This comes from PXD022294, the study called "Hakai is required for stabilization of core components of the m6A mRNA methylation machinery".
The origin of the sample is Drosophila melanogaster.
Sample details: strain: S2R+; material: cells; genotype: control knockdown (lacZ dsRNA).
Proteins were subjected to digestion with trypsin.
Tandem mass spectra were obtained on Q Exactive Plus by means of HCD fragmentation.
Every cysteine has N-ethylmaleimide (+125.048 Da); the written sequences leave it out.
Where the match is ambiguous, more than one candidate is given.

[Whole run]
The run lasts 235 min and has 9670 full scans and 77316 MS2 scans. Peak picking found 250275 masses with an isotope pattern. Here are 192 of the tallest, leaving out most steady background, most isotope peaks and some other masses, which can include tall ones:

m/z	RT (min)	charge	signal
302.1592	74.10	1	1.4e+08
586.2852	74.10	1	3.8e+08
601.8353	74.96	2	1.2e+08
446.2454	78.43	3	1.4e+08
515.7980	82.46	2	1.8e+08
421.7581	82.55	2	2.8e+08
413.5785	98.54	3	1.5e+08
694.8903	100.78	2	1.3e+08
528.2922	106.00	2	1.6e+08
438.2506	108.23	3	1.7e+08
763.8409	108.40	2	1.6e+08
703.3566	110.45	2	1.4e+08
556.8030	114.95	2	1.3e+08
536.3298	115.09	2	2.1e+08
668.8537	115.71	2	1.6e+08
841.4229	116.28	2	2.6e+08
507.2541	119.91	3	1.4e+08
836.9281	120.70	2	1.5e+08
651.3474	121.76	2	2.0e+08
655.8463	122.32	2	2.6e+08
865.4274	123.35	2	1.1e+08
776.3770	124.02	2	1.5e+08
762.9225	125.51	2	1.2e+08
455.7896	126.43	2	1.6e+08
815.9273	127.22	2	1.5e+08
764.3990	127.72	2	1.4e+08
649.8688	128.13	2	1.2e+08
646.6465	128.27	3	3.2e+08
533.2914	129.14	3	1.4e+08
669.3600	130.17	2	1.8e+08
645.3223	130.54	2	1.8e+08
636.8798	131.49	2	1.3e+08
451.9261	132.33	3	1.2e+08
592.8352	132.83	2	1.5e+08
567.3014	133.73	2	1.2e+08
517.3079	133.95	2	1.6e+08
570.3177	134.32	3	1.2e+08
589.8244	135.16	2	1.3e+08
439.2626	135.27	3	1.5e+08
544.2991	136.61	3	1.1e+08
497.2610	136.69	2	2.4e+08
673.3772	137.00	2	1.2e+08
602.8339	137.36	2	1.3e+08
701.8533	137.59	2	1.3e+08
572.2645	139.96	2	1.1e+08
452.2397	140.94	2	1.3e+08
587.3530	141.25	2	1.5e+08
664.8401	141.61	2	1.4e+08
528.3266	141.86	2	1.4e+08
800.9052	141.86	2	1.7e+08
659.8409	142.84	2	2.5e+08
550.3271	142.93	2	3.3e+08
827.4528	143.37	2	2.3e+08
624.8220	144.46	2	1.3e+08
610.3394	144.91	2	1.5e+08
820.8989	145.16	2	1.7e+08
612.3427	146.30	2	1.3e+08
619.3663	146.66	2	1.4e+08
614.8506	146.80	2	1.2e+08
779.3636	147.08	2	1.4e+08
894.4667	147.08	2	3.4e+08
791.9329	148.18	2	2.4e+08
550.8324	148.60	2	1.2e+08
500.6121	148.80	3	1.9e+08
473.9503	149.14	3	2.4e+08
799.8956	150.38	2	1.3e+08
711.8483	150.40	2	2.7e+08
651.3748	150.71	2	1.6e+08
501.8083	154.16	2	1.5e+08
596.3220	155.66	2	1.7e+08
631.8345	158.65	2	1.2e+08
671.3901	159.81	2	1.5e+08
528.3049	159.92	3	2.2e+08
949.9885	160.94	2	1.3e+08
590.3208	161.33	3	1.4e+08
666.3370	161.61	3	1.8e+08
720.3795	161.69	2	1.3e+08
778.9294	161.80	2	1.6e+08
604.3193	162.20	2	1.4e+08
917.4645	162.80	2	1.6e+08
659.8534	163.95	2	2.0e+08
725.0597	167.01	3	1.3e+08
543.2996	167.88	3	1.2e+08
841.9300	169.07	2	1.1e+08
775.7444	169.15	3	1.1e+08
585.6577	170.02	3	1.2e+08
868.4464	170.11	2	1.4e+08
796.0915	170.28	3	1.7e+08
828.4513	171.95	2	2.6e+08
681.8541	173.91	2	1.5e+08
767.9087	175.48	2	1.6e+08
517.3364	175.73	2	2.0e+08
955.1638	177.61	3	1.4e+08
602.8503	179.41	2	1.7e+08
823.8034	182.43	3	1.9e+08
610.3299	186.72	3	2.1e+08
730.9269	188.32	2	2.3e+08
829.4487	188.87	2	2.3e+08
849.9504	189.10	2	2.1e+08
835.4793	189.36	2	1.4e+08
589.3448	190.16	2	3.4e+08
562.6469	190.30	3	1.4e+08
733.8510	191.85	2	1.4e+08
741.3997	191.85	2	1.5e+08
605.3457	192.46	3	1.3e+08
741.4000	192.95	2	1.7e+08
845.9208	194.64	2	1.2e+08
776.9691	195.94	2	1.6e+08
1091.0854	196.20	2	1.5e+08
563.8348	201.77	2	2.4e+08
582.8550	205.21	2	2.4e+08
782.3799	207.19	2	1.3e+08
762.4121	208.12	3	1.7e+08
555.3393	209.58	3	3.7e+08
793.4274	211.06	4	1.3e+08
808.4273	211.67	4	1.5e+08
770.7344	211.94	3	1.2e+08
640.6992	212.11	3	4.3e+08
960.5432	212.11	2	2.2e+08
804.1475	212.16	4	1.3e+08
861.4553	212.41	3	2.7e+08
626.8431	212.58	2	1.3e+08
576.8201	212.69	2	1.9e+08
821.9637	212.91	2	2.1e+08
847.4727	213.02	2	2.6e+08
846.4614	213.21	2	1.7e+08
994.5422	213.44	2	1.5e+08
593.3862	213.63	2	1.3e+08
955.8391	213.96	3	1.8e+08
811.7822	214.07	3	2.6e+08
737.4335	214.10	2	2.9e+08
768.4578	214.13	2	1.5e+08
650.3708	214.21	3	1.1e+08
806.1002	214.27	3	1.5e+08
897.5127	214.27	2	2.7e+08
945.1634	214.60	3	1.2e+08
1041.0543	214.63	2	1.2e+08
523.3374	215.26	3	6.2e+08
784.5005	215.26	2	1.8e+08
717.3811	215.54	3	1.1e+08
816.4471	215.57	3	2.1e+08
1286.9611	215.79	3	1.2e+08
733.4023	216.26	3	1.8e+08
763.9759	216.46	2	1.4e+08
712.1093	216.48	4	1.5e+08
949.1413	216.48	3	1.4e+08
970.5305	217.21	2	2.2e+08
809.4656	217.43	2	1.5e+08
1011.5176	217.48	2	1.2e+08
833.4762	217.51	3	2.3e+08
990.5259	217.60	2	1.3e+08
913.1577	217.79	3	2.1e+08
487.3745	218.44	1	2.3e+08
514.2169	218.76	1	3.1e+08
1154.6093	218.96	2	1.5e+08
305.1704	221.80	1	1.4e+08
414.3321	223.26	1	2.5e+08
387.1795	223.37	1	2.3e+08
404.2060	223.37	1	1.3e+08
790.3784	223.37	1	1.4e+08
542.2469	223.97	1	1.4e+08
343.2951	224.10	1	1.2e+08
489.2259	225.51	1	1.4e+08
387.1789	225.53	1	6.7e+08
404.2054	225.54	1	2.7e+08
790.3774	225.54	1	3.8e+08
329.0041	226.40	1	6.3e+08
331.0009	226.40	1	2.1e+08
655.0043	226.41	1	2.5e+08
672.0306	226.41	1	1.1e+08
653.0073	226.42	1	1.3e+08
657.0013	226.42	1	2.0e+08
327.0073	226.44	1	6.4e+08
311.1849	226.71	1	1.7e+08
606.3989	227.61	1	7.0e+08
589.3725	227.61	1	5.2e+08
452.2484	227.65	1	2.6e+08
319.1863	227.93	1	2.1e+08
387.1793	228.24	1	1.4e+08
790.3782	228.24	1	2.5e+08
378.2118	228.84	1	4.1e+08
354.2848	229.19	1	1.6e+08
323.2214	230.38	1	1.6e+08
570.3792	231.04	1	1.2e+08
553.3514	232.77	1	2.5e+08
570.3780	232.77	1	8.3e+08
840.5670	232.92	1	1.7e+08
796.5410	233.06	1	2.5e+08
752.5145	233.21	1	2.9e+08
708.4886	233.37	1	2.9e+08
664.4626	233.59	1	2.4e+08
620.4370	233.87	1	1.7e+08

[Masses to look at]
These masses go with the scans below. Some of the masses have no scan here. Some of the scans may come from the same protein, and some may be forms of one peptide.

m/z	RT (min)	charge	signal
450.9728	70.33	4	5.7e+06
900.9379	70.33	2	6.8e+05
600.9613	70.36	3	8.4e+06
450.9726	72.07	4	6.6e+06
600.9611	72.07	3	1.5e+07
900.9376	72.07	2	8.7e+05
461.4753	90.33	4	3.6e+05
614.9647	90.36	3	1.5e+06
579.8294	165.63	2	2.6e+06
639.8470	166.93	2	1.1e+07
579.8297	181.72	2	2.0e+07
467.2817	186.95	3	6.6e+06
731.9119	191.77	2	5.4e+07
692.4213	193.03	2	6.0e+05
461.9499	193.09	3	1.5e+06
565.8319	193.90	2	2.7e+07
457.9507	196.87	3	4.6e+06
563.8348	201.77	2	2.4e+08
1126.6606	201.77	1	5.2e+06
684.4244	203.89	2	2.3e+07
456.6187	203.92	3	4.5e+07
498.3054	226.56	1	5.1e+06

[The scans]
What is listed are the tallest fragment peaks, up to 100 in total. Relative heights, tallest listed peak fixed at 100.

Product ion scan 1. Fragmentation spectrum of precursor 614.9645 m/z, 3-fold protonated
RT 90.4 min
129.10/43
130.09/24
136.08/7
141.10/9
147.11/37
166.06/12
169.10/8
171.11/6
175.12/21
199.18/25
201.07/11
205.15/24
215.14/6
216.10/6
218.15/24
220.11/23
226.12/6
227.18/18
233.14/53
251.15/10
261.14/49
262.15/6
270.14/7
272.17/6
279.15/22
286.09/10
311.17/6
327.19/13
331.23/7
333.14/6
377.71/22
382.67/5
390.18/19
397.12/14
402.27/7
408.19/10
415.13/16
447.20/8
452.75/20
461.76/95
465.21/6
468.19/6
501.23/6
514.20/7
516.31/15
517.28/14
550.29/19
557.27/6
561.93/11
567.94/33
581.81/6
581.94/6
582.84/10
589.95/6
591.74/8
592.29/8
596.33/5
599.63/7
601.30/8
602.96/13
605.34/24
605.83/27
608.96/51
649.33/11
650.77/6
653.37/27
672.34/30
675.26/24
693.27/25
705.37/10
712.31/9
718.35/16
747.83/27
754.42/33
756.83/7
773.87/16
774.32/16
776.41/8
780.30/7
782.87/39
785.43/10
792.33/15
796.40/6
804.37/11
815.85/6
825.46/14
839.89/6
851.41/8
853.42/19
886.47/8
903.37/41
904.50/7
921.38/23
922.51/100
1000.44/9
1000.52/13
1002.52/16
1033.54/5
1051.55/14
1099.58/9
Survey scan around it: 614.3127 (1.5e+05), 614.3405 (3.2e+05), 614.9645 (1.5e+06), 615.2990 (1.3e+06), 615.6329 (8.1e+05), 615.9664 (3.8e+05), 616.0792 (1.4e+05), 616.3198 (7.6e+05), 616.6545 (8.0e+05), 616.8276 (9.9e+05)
Marked peaks: y1-H2O+ (129.10), y1-NH3+ (130.09), internal PA-CO (141.10), y1+ (147.11), internal PA (169.10), y2+ (218.15), a2+ (251.15), b2-H2O+ (261.14), internal PAT (270.14), b2+ (279.15), internal GC (286.09), y6++ (327.19), y3+ (331.23), y7++ (377.71), b3-H2O+ (390.18), internal EGC-H2O (397.12), y4+ (402.27), b3+ (408.19), internal EGC (415.13), b4-H2O+ (447.20), y9-H2O++ (452.75), y9++ (461.76), b4+ (465.21), internal EGCV (514.20), y5+ (516.31), y10-H2O++ (517.28), y15+++ (567.94), internal PATHNA (592.29), parent-H2O+++ (608.96), y6+ (653.37), b5-H2O+ (675.26), b5+ (693.27), b12-H2O++ (712.31), y13++ (718.35), b13-H2O++ (747.83), y7+ (754.42), b13++ (756.83), y14-H2O++ (773.87), y14++ (782.87), b6+ (792.33), b14-H2O++ (804.37), y8+ (825.46), b15-H2O++ (839.89), y15++ (851.41), b7-H2O+ (903.37), y9-H2O+ (904.50), b7+ (921.38), y9+ (922.51), y10-H2O+ (1033.54), y10+ (1051.55)
Peptide candidates:
- [+42.0106]-VHEGCVEPATHNALAK (very likely)

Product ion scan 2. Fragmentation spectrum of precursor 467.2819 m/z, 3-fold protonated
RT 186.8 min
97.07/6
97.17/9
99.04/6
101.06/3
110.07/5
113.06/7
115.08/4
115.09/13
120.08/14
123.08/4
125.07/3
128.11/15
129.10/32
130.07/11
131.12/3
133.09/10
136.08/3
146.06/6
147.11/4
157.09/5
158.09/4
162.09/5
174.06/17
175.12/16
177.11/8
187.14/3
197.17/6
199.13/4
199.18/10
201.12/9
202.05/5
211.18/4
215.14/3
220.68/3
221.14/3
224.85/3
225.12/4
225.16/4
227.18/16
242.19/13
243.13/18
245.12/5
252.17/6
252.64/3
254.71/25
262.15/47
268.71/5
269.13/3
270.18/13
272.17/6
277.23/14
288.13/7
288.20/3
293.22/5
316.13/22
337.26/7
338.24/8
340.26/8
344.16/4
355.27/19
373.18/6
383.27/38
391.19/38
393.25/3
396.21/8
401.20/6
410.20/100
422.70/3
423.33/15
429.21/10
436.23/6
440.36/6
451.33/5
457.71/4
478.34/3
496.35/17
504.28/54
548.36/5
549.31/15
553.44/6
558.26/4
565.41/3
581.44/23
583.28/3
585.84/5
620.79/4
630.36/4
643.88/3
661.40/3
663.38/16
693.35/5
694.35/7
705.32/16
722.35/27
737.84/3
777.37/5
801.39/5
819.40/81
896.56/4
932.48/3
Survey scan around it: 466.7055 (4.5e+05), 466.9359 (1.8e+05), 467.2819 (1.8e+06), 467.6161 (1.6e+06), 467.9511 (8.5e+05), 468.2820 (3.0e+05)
Marked peaks: y1-NH3+ (158.09), y1+ (175.12), internal LL-CO (199.18), internal LE-CO (215.14), internal LE-H2O (225.12), b2-NH3+ (225.16), internal LL (227.18), b2+ (242.19), internal LE (243.13), y2-NH3+ (245.12), y4++ (252.64), y2+ (262.15), internal PW[+31.9898]-CO (288.13), internal PW[+31.9898] (316.13), b3-H2O+ (337.26), b3-NH3+ (338.24), internal LLL (340.26), b3+ (355.27), y3-H2O+ (373.18), y3+ (391.19), y6-H2O++ (401.20), y6++ (410.20), internal LPW[+31.9898] (429.21), b4-NH3+ (451.33), y4+ (504.28), a5+ (553.44), internal PW[+31.9898]LE (558.26), b5+ (581.44), y10++ (643.88), y5-NH3+ (705.32), y5+ (722.35), y6-H2O+ (801.39), y6+ (819.40), b7+ (896.56), y7+ (932.48)
Peptide candidates:
- LKLLLPW[+31.9898]LESR (very likely)

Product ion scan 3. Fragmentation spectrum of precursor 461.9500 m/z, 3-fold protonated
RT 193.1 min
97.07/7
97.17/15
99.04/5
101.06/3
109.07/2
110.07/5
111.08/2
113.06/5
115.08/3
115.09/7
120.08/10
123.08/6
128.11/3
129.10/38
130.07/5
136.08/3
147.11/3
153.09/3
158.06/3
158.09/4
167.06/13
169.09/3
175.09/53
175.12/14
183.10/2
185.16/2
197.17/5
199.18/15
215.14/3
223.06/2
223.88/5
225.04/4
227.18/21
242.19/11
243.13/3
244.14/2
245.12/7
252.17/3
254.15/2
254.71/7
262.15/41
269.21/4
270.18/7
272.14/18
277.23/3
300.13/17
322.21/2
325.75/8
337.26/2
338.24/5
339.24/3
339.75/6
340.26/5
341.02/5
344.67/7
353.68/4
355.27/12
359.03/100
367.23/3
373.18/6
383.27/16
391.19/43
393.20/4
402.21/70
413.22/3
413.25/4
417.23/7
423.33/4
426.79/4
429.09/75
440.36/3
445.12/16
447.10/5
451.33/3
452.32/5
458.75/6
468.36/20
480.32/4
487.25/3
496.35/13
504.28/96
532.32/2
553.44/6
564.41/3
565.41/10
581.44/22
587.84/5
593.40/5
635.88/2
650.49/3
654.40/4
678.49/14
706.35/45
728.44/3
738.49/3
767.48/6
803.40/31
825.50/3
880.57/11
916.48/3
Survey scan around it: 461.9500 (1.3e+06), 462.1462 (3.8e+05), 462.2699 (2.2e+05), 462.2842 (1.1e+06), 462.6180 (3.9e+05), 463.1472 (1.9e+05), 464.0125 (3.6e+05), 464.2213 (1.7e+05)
Against scan 2, the neutral mass is about 16.00 Da lighter. Recurring here: scan 2's b2+, b3+, b5+, y1+, y2+, y3+ and y4+. Shifted by that mass, divided by the ion's charge: that scan's b7+ to 880.57, y5+ to 706.35, y6+ to 803.40, y6++ to 402.21, y7+ to 916.48.
Marked peaks: y1-NH3+ (158.09), y1+ (175.12), internal LL-CO (199.18), internal LE-CO (215.14), internal LL (227.18), b2+ (242.19), internal LE (243.13), y2-H2O+ (244.14), y2-NH3+ (245.12), y2+ (262.15), internal PW[+15.9949]-CO (272.14), internal PW[+15.9949] (300.13), b3-H2O+ (337.26), b3-NH3+ (338.24), b6++ (339.75), internal LLL (340.26), y5-H2O++ (344.67), y5++ (353.68), b3+ (355.27), y3-H2O+ (373.18), y3+ (391.19), y6-H2O++ (393.20), y6++ (402.21), internal LPW[+15.9949] (413.22), a4+ (440.36), b4-NH3+ (451.33), y7++ (458.75), b4+ (468.36), y4-NH3+ (487.25), y4+ (504.28), a5+ (553.44), b5-NH3+ (564.41), b5+ (581.44), y10++ (635.88), a6+ (650.49), b6+ (678.49), y5+ (706.35), y6+ (803.40), b7+ (880.57), y7+ (916.48)
Peptide candidates:
- LKLLLPW[+15.9949]LESR (very likely)

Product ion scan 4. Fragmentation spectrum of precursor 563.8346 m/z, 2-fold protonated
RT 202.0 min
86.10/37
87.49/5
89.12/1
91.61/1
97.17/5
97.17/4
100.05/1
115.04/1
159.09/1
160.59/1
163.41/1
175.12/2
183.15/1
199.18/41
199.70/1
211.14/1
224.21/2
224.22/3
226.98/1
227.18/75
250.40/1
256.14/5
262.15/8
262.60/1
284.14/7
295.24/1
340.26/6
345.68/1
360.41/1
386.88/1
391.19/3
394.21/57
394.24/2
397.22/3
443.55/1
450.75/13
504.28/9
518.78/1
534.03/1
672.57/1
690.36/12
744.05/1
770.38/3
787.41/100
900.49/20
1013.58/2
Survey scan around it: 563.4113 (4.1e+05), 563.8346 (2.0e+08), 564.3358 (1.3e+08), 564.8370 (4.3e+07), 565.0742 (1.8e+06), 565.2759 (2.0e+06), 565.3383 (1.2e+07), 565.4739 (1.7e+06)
Relative to scan 3, this peptide measures about 257.17 Da lighter. Recurring here: that scan's y1+, y2+, y3+ and y4+.
Marked peaks: L/I immonium (86.10), W immonium (159.09), y1+ (175.12), internal LP-CO (183.15), a2+ (199.18), internal LP (211.14), b2+ (227.18), internal PW-CO (256.14), y2+ (262.15), internal PW (284.14), b3+ (340.26), y5++ (345.68), y3+ (391.19), y6++ (394.21), internal LPW (397.22), y7++ (450.75), y4+ (504.28), y5+ (690.36), y6-NH3+ (770.38), y6+ (787.41), y7+ (900.49), y8+ (1013.58)
Peptide candidates:
- LLLPWLESR (near certain)

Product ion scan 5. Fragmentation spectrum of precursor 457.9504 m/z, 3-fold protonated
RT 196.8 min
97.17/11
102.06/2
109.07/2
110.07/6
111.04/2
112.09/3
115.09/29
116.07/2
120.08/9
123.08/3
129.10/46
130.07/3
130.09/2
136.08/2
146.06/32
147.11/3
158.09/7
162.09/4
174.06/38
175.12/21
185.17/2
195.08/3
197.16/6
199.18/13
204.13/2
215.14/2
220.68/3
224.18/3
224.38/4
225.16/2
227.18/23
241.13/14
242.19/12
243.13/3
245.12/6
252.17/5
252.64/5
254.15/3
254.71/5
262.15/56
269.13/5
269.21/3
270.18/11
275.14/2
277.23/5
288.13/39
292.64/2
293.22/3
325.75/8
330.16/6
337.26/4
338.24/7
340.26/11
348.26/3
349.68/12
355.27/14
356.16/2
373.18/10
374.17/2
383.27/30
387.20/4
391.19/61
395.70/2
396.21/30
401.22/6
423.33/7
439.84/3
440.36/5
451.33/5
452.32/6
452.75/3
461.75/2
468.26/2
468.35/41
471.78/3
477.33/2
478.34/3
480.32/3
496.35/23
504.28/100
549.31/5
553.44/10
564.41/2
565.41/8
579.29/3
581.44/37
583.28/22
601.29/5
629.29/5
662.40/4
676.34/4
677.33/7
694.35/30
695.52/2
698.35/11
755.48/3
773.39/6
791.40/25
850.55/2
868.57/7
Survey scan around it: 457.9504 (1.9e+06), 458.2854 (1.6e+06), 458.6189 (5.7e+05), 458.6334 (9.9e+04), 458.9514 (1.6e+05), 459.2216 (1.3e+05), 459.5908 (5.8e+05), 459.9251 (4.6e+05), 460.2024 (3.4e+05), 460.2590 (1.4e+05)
Compared with scan 3, this peptide measures about 12.00 Da lighter. Shared peaks include that scan's b2+, b3+, b4+, b5+, y1+, y2+, y3+ and y4+. Shifted by that mass, divided by the ion's charge: that scan's b7+ to 868.57, y5+ to 694.35, y6+ to 791.40, y6++ to 396.21, y7++ to 452.75.
Marked peaks: E immonium (102.06), R-NH3 immonium (112.09), y1-NH3+ (158.09), y1+ (175.12), internal LL-CO (199.18), internal LE-CO (215.14), b2-H2O+ (224.18), b2-NH3+ (225.16), internal LL (227.18), b2+ (242.19), internal LE (243.13), y2-NH3+ (245.12), y4++ (252.64), y2+ (262.15), internal PW[+3.9949] (288.13), b3-H2O+ (337.26), b3-NH3+ (338.24), internal LLL (340.26), b3+ (355.27), y3-H2O+ (373.18), y3-NH3+ (374.17), y6-H2O++ (387.20), y3+ (391.19), y6++ (396.21), internal LPW[+3.9949] (401.22), a4+ (440.36), b4-NH3+ (451.33), y7++ (452.75), b4+ (468.35), y4+ (504.28), a5+ (553.44), b5-NH3+ (564.41), b5+ (581.44), y5-H2O+ (676.34), y5-NH3+ (677.33), y5+ (694.35), y6-H2O+ (773.39), y6+ (791.40), b7-H2O+ (850.55), b7+ (868.57)
Peptide candidates:
- LKLLLPW[+3.9949]LESR (very likely)
- KLLLLPW[+3.9949]LESR (long shot)

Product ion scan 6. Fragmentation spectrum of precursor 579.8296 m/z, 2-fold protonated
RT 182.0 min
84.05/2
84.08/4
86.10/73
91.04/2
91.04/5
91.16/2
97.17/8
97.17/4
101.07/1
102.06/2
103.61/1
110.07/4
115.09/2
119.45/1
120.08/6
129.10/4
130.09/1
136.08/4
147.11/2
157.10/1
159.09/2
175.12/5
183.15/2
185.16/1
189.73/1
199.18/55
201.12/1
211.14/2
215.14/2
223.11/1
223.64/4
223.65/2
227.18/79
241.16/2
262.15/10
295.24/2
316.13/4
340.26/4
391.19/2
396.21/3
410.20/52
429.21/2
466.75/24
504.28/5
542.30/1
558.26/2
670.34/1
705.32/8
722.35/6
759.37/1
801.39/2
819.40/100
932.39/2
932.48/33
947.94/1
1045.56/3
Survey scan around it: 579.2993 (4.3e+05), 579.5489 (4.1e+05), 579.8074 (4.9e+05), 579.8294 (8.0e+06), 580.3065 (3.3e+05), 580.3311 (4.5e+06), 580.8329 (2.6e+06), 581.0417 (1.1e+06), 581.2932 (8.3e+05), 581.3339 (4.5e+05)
Against scan 4, the neutral mass is about 31.99 Da heavier. Recurring here: that scan's b2+, b3+, y1+, y2+, y3+ and y4+. Moved by the same mass, divided by the ion's charge: scan 4's y5+ to 722.35, y6+ to 819.40, y6++ to 410.20, y7+ to 932.48, y7++ to 466.75.
Marked peaks: E-H2O immonium (84.05), L/I immonium (86.10), E immonium (102.06), W immonium (159.09), y1+ (175.12), internal LP-CO (183.15), a2+ (199.18), internal LP (211.14), b2+ (227.18), y2+ (262.15), internal PW[+31.9898] (316.13), b3+ (340.26), y3+ (391.19), y6++ (410.20), internal LPW[+31.9898] (429.21), y7++ (466.75), y4+ (504.28), internal LLPW[+31.9898] (542.30), internal PW[+31.9898]LE (558.26), y5-NH3+ (705.32), y5+ (722.35), y6-H2O+ (801.39), y6+ (819.40), y7+ (932.48), y8+ (1045.56)
Peptide candidates:
- LLLPW[+31.9898]LESR (very likely)

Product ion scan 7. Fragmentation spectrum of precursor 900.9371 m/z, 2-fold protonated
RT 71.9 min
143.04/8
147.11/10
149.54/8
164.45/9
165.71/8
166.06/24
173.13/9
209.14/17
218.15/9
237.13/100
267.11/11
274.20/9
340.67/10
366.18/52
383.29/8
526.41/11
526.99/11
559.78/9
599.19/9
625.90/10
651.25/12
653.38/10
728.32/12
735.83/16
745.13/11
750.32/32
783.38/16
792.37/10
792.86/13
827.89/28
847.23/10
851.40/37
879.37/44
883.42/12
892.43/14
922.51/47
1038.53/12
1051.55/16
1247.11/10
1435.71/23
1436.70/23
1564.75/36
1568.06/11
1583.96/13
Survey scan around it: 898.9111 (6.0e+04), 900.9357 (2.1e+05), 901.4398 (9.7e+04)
Relative to scan 1, the neutral mass is about 42.01 Da lighter. Shared peaks include scan 1's y1+, y2+, y9+, y10+ and y15++. Shifted by that mass: scan 1's b2+ to 237.13, b3+ to 366.18, b5+ to 651.25, b6+ to 750.32, b7+ to 879.37.
Marked peaks: y1+ (147.11), a2+ (209.14), y2+ (218.15), b2+ (237.13), internal HE (267.11), b3+ (366.18), b5+ (651.25), b13++ (735.83), b6+ (750.32), b14++ (792.37), b14++ isotope (792.86), b15++ (827.89), y15++ (851.40), b7+ (879.37), parent-NH3++ (892.43), y9+ (922.51), y10+ (1051.55), y13+ (1435.71), y13+ isotope (1436.70), y14+ (1564.75)
Peptide candidates:
- VHEGCVEPATHNALAK (near certain)

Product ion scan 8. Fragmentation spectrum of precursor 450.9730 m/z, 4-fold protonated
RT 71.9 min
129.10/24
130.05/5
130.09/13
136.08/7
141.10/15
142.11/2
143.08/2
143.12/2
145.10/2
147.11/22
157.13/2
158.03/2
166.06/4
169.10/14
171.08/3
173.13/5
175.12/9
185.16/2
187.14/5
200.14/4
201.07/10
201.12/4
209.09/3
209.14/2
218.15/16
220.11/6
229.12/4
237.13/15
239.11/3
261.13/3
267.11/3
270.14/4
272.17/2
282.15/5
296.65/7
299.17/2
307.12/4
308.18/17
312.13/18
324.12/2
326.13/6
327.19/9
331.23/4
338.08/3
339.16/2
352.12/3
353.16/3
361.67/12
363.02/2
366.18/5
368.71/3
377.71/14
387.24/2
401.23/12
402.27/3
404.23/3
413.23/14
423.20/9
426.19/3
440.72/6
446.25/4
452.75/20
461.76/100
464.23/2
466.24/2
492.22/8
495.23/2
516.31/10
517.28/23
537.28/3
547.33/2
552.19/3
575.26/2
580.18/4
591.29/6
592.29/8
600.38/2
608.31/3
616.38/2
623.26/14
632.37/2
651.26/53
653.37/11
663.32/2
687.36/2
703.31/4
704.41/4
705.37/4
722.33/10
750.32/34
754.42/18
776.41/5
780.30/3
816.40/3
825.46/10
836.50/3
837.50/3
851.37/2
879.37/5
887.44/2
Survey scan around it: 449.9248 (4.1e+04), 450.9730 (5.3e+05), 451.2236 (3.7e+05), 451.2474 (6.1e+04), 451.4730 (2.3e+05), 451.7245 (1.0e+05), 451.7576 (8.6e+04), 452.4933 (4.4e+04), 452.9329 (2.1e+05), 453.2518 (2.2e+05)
The same neutral mass as scan 7, at another charge and at about the same time. Recurring here: scan 7's b2+, b3+, b5+, b6+, b7+, y1+ and y2+.
Marked peaks: y1-H2O+ (129.10), y1-NH3+ (130.09), internal PA-CO (141.10), y1+ (147.11), internal PA (169.10), y2-H2O+ (200.14), y2-NH3+ (201.12), a2+ (209.14), y2+ (218.15), internal VE (229.12), b2+ (237.13), internal TH (239.11), internal HE (267.11), internal PAT (270.14), internal NAL (299.17), y9+++ (308.18), b5++ (326.13), y6++ (327.19), y3+ (331.23), internal THN (353.16), b3+ (366.18), y7-H2O++ (368.71), y7++ (377.71), y4+ (402.27), y8-H2O++ (404.23), y8++ (413.23), b4+ (423.20), y9-H2O++ (452.75), y9++ (461.76), y5+ (516.31), y10-H2O++ (517.28), internal HEGC (552.19), internal PATHNA (592.29), a5+ (623.26), b5+ (651.26), y6+ (653.37), a6+ (722.33), b6+ (750.32), y7+ (754.42), y8+ (825.46), a7+ (851.37), b7+ (879.37)
Peptide candidates:
- VHEGCVEPATHNALAK (near certain)

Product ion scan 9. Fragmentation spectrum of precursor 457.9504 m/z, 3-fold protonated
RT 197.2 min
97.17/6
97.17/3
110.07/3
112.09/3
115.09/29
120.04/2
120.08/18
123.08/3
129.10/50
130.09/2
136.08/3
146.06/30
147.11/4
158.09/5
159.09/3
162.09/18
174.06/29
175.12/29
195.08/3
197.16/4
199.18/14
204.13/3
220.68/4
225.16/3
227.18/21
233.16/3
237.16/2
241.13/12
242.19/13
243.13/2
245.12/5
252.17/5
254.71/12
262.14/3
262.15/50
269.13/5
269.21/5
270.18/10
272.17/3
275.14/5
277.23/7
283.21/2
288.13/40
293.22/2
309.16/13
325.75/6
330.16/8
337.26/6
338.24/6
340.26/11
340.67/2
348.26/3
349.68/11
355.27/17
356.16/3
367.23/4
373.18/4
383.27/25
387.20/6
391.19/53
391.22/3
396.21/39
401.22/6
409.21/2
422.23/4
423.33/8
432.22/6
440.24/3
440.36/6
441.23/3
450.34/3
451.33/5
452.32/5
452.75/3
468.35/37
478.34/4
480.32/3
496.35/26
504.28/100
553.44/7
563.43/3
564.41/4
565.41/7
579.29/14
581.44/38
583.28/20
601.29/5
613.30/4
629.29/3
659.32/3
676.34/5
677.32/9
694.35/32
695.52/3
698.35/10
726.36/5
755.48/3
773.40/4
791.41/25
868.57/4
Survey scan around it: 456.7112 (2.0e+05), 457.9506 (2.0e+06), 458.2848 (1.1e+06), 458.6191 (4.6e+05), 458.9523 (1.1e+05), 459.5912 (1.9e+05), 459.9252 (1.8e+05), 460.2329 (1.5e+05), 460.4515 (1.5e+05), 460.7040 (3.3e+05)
The same precursor as scan 5 and at about the same time. Shared peaks include that scan's y1+, y2+, y3+, y4+, y5+, y6+, y6++ and y7++.
Marked peaks: R-NH3 immonium (112.09), y1-NH3+ (158.09), W immonium (159.09), y1+ (175.12), internal LL-CO (199.18), b2-NH3+ (225.16), internal LL (227.18), b2+ (242.19), internal LE (243.13), y2-NH3+ (245.12), y2+ (262.15), internal PW[+3.9949] (288.13), b3-H2O+ (337.26), b3-NH3+ (338.24), internal LLL (340.26), b3+ (355.27), y3-H2O+ (373.18), y6-H2O++ (387.20), y3+ (391.19), y6++ (396.21), internal LPW[+3.9949] (401.22), a4+ (440.36), b4-H2O+ (450.34), b4-NH3+ (451.33), y7++ (452.75), b4+ (468.35), y4+ (504.28), a5+ (553.44), b5-H2O+ (563.43), b5-NH3+ (564.41), b5+ (581.44), y5-H2O+ (676.34), y5-NH3+ (677.32), y5+ (694.35), y6-H2O+ (773.40), y6+ (791.41), b7+ (868.57)
Peptide candidates:
- LKLLLPW[+3.9949]LESR (very likely)

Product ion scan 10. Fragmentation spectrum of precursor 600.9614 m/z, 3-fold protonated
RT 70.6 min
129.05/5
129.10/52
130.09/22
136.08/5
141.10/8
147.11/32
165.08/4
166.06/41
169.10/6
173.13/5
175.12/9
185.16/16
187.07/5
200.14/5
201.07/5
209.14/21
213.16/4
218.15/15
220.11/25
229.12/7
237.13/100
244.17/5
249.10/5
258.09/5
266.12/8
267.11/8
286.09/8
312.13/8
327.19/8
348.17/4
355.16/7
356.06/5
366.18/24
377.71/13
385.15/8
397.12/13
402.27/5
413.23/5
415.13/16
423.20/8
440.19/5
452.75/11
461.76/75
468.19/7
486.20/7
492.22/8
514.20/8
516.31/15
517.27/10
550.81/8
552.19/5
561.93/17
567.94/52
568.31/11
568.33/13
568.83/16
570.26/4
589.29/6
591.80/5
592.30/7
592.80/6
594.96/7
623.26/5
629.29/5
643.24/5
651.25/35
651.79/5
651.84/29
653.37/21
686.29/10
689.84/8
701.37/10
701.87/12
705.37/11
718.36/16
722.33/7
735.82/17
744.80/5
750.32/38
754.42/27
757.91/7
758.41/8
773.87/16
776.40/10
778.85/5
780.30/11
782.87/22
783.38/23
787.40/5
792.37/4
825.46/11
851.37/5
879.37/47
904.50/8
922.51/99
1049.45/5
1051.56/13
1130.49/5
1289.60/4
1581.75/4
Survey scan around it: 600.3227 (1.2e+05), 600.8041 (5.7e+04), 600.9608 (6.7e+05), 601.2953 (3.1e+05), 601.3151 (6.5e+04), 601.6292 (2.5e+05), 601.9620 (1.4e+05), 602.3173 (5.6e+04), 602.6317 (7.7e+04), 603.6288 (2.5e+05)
Same neutral mass as scan 8, at another charge. Shared peaks include scan 8's y5+, y6+, y6++, y7+, y7++, y8+, y8++ and y9++.
Marked peaks: y1-H2O+ (129.10), y1-NH3+ (130.09), internal PA-CO (141.10), y1+ (147.11), internal PA (169.10), internal EG (187.07), y2-H2O+ (200.14), a2+ (209.14), y2+ (218.15), internal VE (229.12), b2+ (237.13), internal HE-H2O (249.10), internal GC-CO (258.09), internal HE (267.11), internal GC (286.09), y6++ (327.19), b3-H2O+ (348.17), b3+ (366.18), y7++ (377.71), internal GCV (385.15), internal EGC-H2O (397.12), y4+ (402.27), y8++ (413.23), internal EGC (415.13), b4+ (423.20), b7++ (440.19), y9-H2O++ (452.75), y9++ (461.76), internal EGCV (514.20), y5+ (516.31), y10-H2O++ (517.27), internal HEGC (552.19), y15+++ (567.94), parent-H2O+++ (594.96), a5+ (623.26), b5+ (651.25), y6+ (653.37), y12++ (689.84), y13++ (718.36), a6+ (722.33), b13++ (735.82), b6+ (750.32), y7+ (754.42), y14-H2O++ (773.87), y14++ (782.87), y14++ isotope (783.38), b14++ (792.37), y8+ (825.46), a7+ (851.37), b7+ (879.37), y9-H2O+ (904.50), y9+ (922.51), y10+ (1051.56), b10-H2O+ (1130.49)
Peptide candidates:
- VHEGCVEPATHNALAK (near certain)

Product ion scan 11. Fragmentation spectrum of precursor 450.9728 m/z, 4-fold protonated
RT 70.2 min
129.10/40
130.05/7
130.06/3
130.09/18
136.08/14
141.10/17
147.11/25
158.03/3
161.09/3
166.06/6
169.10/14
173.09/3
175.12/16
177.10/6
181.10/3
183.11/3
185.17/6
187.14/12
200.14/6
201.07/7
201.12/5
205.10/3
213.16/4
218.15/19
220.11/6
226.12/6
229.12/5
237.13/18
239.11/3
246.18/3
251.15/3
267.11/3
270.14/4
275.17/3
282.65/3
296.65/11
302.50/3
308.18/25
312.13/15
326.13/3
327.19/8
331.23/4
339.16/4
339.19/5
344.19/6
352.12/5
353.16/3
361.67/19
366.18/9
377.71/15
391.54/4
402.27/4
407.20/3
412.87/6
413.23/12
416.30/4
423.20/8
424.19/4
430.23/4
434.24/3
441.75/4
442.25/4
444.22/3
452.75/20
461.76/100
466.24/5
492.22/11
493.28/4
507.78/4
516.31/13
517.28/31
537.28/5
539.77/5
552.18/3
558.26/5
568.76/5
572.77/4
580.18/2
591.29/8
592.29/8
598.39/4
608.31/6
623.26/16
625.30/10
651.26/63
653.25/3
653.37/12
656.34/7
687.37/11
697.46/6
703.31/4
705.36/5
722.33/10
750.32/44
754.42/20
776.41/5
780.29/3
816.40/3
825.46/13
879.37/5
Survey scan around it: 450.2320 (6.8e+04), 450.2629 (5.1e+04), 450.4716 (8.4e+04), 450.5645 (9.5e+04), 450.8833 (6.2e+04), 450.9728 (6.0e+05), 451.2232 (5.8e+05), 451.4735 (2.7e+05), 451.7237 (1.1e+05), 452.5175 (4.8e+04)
The same neutral mass as scan 10, at another charge and at about the same time. Shared peaks include that scan's y5+, y6+, y6++, y7+, y7++, y8+, y8++ and y9++.
Marked peaks: y1-H2O+ (129.10), y1-NH3+ (130.09), internal PA-CO (141.10), y1+ (147.11), internal PA (169.10), internal AT (173.09), y2-H2O+ (200.14), y2-NH3+ (201.12), y2+ (218.15), internal VE (229.12), b2+ (237.13), internal TH (239.11), internal HE (267.11), internal PAT (270.14), y9+++ (308.18), b5++ (326.13), y6++ (327.19), y3+ (331.23), internal THN (353.16), b3+ (366.18), y7++ (377.71), y4+ (402.27), internal PATH (407.20), y8++ (413.23), b4+ (423.20), internal ATHN (424.19), y9-H2O++ (452.75), y9++ (461.76), y5+ (516.31), y10-H2O++ (517.28), internal HEGC (552.18), internal PATHNA (592.29), a5+ (623.26), b5+ (651.26), y6+ (653.37), a6+ (722.33), b6+ (750.32), y7+ (754.42), y8+ (825.46), b7+ (879.37)
Peptide candidates:
- VHEGCVEPATHNALAK (near certain)

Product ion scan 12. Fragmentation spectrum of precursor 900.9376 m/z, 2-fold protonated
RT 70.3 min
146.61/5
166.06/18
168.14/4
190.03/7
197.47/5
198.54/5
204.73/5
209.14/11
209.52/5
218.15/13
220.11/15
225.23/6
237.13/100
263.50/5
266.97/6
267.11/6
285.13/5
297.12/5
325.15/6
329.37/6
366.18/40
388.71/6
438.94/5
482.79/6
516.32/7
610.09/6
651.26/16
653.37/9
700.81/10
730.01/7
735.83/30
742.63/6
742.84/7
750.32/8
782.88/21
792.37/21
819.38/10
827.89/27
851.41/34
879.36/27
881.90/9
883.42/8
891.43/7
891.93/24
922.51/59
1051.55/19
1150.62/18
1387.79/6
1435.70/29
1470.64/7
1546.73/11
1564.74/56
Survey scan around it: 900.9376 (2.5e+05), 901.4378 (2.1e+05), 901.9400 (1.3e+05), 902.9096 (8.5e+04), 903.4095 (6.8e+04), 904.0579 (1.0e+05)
The same precursor as scan 7, but 2 min earlier. Recurring here: scan 7's b14++, b15++, y2+, y9+, y10+, y13+, y14+ and y15++.
Marked peaks: a2+ (209.14), y2+ (218.15), b2+ (237.13), internal HE (267.11), b3+ (366.18), y5+ (516.32), b5+ (651.26), y6+ (653.37), b13++ (735.83), b6+ (750.32), y14++ (782.88), b14++ (792.37), b15-NH3++ (819.38), b15++ (827.89), y15++ (851.41), b7+ (879.36), parent-H2O++ (891.93), y9+ (922.51), y10+ (1051.55), y11+ (1150.62), y13+ (1435.70), b13+ (1470.64), y14-H2O+ (1546.73), y14+ (1564.74)
Peptide candidates:
- VHEGCVEPATHNALAK (near certain)

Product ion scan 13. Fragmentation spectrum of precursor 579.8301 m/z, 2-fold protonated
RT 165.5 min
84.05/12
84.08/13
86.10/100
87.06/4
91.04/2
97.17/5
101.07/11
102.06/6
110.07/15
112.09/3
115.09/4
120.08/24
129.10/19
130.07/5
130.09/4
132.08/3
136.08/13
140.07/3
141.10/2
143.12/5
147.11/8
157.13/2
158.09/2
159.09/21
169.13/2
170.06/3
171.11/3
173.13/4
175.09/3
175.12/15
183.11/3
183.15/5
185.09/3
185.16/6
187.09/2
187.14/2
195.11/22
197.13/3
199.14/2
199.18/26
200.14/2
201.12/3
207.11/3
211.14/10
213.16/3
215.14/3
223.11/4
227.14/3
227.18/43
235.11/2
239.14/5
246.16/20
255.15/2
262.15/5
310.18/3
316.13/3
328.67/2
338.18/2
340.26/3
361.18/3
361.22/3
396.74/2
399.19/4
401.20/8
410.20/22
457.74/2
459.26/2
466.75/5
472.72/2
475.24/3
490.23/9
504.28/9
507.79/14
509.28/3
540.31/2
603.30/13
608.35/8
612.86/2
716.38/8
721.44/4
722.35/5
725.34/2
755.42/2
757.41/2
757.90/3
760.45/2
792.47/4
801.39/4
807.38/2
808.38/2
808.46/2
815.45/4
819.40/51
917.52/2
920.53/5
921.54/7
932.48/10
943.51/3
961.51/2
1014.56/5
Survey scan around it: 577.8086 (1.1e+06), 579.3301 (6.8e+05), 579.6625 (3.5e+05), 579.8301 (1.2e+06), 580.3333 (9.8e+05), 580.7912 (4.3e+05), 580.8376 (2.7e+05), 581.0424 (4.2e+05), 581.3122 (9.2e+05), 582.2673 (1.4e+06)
Same precursor as scan 6, but 16 min earlier. Shared peaks include that scan's y1+, y2+, y4+, y5+, y6+, y6++, y7+ and y7++.
Marked peaks: E-H2O immonium (84.05), L/I immonium (86.10), E immonium (102.06), R-NH3 immonium (112.09), y1-NH3+ (158.09), W immonium (159.09), y1+ (175.12), internal LP-CO (183.15), a2+ (199.18), internal LP (211.14), b2+ (227.18), y2+ (262.15), internal PW[+31.9898] (316.13), b3+ (340.26), y6-H2O++ (401.20), y6++ (410.20), y7-H2O++ (457.74), y7++ (466.75), y4+ (504.28), y5+ (722.35), y6-H2O+ (801.39), y6+ (819.40), y7+ (932.48)
Peptide candidates:
- LLLPW[+31.9898]LESR (very likely)

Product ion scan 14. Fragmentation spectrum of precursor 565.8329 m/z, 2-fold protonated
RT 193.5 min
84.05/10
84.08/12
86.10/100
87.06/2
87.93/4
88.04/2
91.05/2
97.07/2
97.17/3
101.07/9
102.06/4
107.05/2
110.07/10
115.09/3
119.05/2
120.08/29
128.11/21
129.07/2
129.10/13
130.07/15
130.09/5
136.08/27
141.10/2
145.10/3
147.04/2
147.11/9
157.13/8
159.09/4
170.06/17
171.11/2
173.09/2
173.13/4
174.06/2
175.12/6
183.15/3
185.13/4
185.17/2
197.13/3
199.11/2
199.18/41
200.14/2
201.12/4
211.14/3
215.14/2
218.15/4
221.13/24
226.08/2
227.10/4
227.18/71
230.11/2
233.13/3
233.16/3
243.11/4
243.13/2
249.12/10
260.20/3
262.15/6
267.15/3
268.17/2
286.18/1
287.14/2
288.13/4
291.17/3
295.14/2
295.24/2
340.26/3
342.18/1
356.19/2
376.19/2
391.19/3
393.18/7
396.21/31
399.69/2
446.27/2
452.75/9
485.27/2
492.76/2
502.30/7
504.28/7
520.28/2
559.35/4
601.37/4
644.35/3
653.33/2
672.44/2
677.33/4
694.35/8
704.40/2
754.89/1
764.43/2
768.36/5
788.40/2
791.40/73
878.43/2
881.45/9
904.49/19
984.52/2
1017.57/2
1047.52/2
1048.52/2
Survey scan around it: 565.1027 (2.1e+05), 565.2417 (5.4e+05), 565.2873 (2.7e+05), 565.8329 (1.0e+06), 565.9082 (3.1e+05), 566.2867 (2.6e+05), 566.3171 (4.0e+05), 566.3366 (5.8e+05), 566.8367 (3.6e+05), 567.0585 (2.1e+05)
Compared with scan 4, the neutral mass is about 4.00 Da heavier. Recurring here: that scan's b2+, b3+, y1+, y2+, y3+ and y4+. Moved by the same mass, divided by the ion's charge: that scan's y5+ to 694.35, y6+ to 791.40, y6++ to 396.21, y7+ to 904.49, y7++ to 452.75.
Marked peaks: E-H2O immonium (84.05), L/I immonium (86.10), E immonium (102.06), W immonium (159.09), y1+ (175.12), internal LP-CO (183.15), a2+ (199.18), internal LP (211.14), internal LE-CO (215.14), b2+ (227.18), internal LE (243.13), y2+ (262.15), internal PW[+3.9949] (288.13), b3+ (340.26), y3+ (391.19), y6++ (396.21), y7++ (452.75), y4+ (504.28), y5-NH3+ (677.33), y5+ (694.35), y6+ (791.40), y7+ (904.49), y8+ (1017.57)
Peptide candidates:
- LLLPW[+3.9949]LESR (very likely)

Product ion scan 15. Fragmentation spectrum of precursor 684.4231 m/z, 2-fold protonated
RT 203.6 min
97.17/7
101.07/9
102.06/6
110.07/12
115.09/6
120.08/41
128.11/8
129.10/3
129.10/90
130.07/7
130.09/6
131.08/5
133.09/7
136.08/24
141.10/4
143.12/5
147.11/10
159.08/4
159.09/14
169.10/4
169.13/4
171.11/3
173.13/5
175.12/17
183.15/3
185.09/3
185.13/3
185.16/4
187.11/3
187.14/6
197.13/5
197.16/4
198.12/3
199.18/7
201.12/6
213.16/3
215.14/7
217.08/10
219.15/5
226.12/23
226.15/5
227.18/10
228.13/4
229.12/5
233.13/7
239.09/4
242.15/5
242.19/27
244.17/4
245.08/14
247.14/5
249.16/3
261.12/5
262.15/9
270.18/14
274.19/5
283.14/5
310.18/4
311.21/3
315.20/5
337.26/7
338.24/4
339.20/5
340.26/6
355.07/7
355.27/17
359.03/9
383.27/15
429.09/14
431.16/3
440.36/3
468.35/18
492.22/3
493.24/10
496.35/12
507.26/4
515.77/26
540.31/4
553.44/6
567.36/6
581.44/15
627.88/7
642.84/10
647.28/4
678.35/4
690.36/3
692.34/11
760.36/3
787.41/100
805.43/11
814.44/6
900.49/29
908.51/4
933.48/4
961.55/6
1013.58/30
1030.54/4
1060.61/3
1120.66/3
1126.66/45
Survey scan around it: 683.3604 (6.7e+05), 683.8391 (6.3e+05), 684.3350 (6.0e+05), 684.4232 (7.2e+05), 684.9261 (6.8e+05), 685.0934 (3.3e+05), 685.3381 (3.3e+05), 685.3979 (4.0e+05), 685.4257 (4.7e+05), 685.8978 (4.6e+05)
Relative to scan 5, this peptide measures about 4.00 Da lighter. Shared peaks include scan 5's b2+, b3+, b4+, b5+, y1+ and y2+. Moved by the same mass: scan 5's y5+ to 690.36, y6+ to 787.41.
Marked peaks: E immonium (102.06), W immonium (159.09), y1+ (175.12), b2+ (242.19), y2+ (262.15), b3-H2O+ (337.26), b3-NH3+ (338.24), internal LLL (340.26), b3+ (355.27), a4+ (440.36), b4+ (468.35), a5+ (553.44), b5+ (581.44), y10++ (627.88), y5+ (690.36), y6+ (787.41), y7+ (900.49), y8+ (1013.58), y9+ (1126.66)
Peptide candidates:
- LKLLLPWLESR (near certain)

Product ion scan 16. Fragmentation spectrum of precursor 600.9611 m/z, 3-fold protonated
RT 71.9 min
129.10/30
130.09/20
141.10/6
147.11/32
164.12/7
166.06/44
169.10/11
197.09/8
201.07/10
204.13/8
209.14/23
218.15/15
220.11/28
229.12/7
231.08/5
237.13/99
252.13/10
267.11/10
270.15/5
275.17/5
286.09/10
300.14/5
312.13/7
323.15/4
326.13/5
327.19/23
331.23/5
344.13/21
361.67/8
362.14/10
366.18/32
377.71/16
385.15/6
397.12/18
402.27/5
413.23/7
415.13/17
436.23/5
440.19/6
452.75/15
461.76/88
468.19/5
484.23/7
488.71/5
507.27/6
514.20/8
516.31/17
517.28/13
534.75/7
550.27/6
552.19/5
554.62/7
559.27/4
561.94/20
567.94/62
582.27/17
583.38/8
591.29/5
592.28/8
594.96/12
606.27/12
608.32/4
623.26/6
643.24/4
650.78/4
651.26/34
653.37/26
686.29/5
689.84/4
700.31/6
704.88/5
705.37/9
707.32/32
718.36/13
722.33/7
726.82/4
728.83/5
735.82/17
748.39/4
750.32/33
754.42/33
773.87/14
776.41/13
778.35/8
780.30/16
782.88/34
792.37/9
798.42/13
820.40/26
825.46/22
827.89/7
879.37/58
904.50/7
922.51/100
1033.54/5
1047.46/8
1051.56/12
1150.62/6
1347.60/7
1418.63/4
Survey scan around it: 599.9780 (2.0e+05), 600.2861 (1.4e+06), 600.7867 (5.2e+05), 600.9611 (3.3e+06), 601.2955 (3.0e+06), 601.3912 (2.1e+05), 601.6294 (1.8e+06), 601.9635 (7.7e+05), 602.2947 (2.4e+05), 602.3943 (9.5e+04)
Same neutral mass as scan 11, at another charge, but 2 min later. Recurring here: scan 11's y5+, y6+, y6++, y7+, y7++, y8+, y8++ and y9++.
Marked peaks: y1-H2O+ (129.10), y1-NH3+ (130.09), internal PA-CO (141.10), y1+ (147.11), internal PA (169.10), a2+ (209.14), y2+ (218.15), internal VE (229.12), b2+ (237.13), internal PAT-H2O (252.13), internal HE (267.11), internal PAT (270.15), internal GC (286.09), internal HNA (323.15), b5++ (326.13), y6++ (327.19), y3+ (331.23), b3+ (366.18), y7++ (377.71), internal GCV (385.15), internal EGC-H2O (397.12), y4+ (402.27), y8++ (413.23), internal EGC (415.13), internal HNAL (436.23), b7++ (440.19), y9-H2O++ (452.75), y9++ (461.76), b8++ (488.71), internal EGCV (514.20), y5+ (516.31), y10-H2O++ (517.28), internal HEGC (552.19), y15+++ (567.94), internal PATHNA (592.28), parent-H2O+++ (594.96), a5+ (623.26), b5+ (651.26), y6+ (653.37), y12++ (689.84), b12++ (700.31), y13++ (718.36), a6+ (722.33), b13-H2O++ (726.82), b13++ (735.82), b6+ (750.32), y7+ (754.42), y14-H2O++ (773.87), y14++ (782.88), b14++ (792.37), y8+ (825.46), b15++ (827.89), b7+ (879.37), y9-H2O+ (904.50), y9+ (922.51), y10-H2O+ (1033.54), b9+ (1047.46), y10+ (1051.56), y11+ (1150.62)
Peptide candidates:
- VHEGCVEPATHNALAK (near certain)

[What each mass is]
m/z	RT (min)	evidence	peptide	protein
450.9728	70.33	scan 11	VHEGCVEPATHNALAK	Chc
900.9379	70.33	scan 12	VHEGCVEPATHNALAK	Chc
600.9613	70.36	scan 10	VHEGCVEPATHNALAK	Chc
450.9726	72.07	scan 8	VHEGCVEPATHNALAK	Chc
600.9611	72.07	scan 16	VHEGCVEPATHNALAK	Chc
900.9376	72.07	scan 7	VHEGCVEPATHNALAK	Chc
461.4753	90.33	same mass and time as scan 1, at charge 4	[+42.0106]-VHEGCVEPATHNALAK	Chc
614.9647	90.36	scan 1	[+42.0106]-VHEGCVEPATHNALAK	Chc
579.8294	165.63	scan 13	LLLPW[+31.9898]LESR	Chc
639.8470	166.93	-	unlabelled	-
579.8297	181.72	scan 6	LLLPW[+31.9898]LESR	Chc
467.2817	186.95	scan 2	LKLLLPW[+31.9898]LESR	Chc
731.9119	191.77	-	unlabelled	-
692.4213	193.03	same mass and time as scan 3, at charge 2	LKLLLPW[+15.9949]LESR	Chc
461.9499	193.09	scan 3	LKLLLPW[+15.9949]LESR	Chc
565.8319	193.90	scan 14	LLLPW[+3.9949]LESR	Chc
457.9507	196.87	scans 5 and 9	LKLLLPW[+3.9949]LESR	Chc
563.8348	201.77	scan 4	LLLPWLESR	Chc
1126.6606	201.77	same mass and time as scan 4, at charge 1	LLLPWLESR	Chc
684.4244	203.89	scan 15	LKLLLPWLESR	Chc
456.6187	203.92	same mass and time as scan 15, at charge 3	LKLLLPWLESR	Chc
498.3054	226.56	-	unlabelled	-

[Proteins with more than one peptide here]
- Scans 1, 2, 3, 4, 5, 6, 7, 8, 9, 10, 11, 12, 13, 14, 15 and 16: 3 peptides of Clathrin heavy chain (Chc, P29742). These scans cover residues 856-882 of its 1678 residues.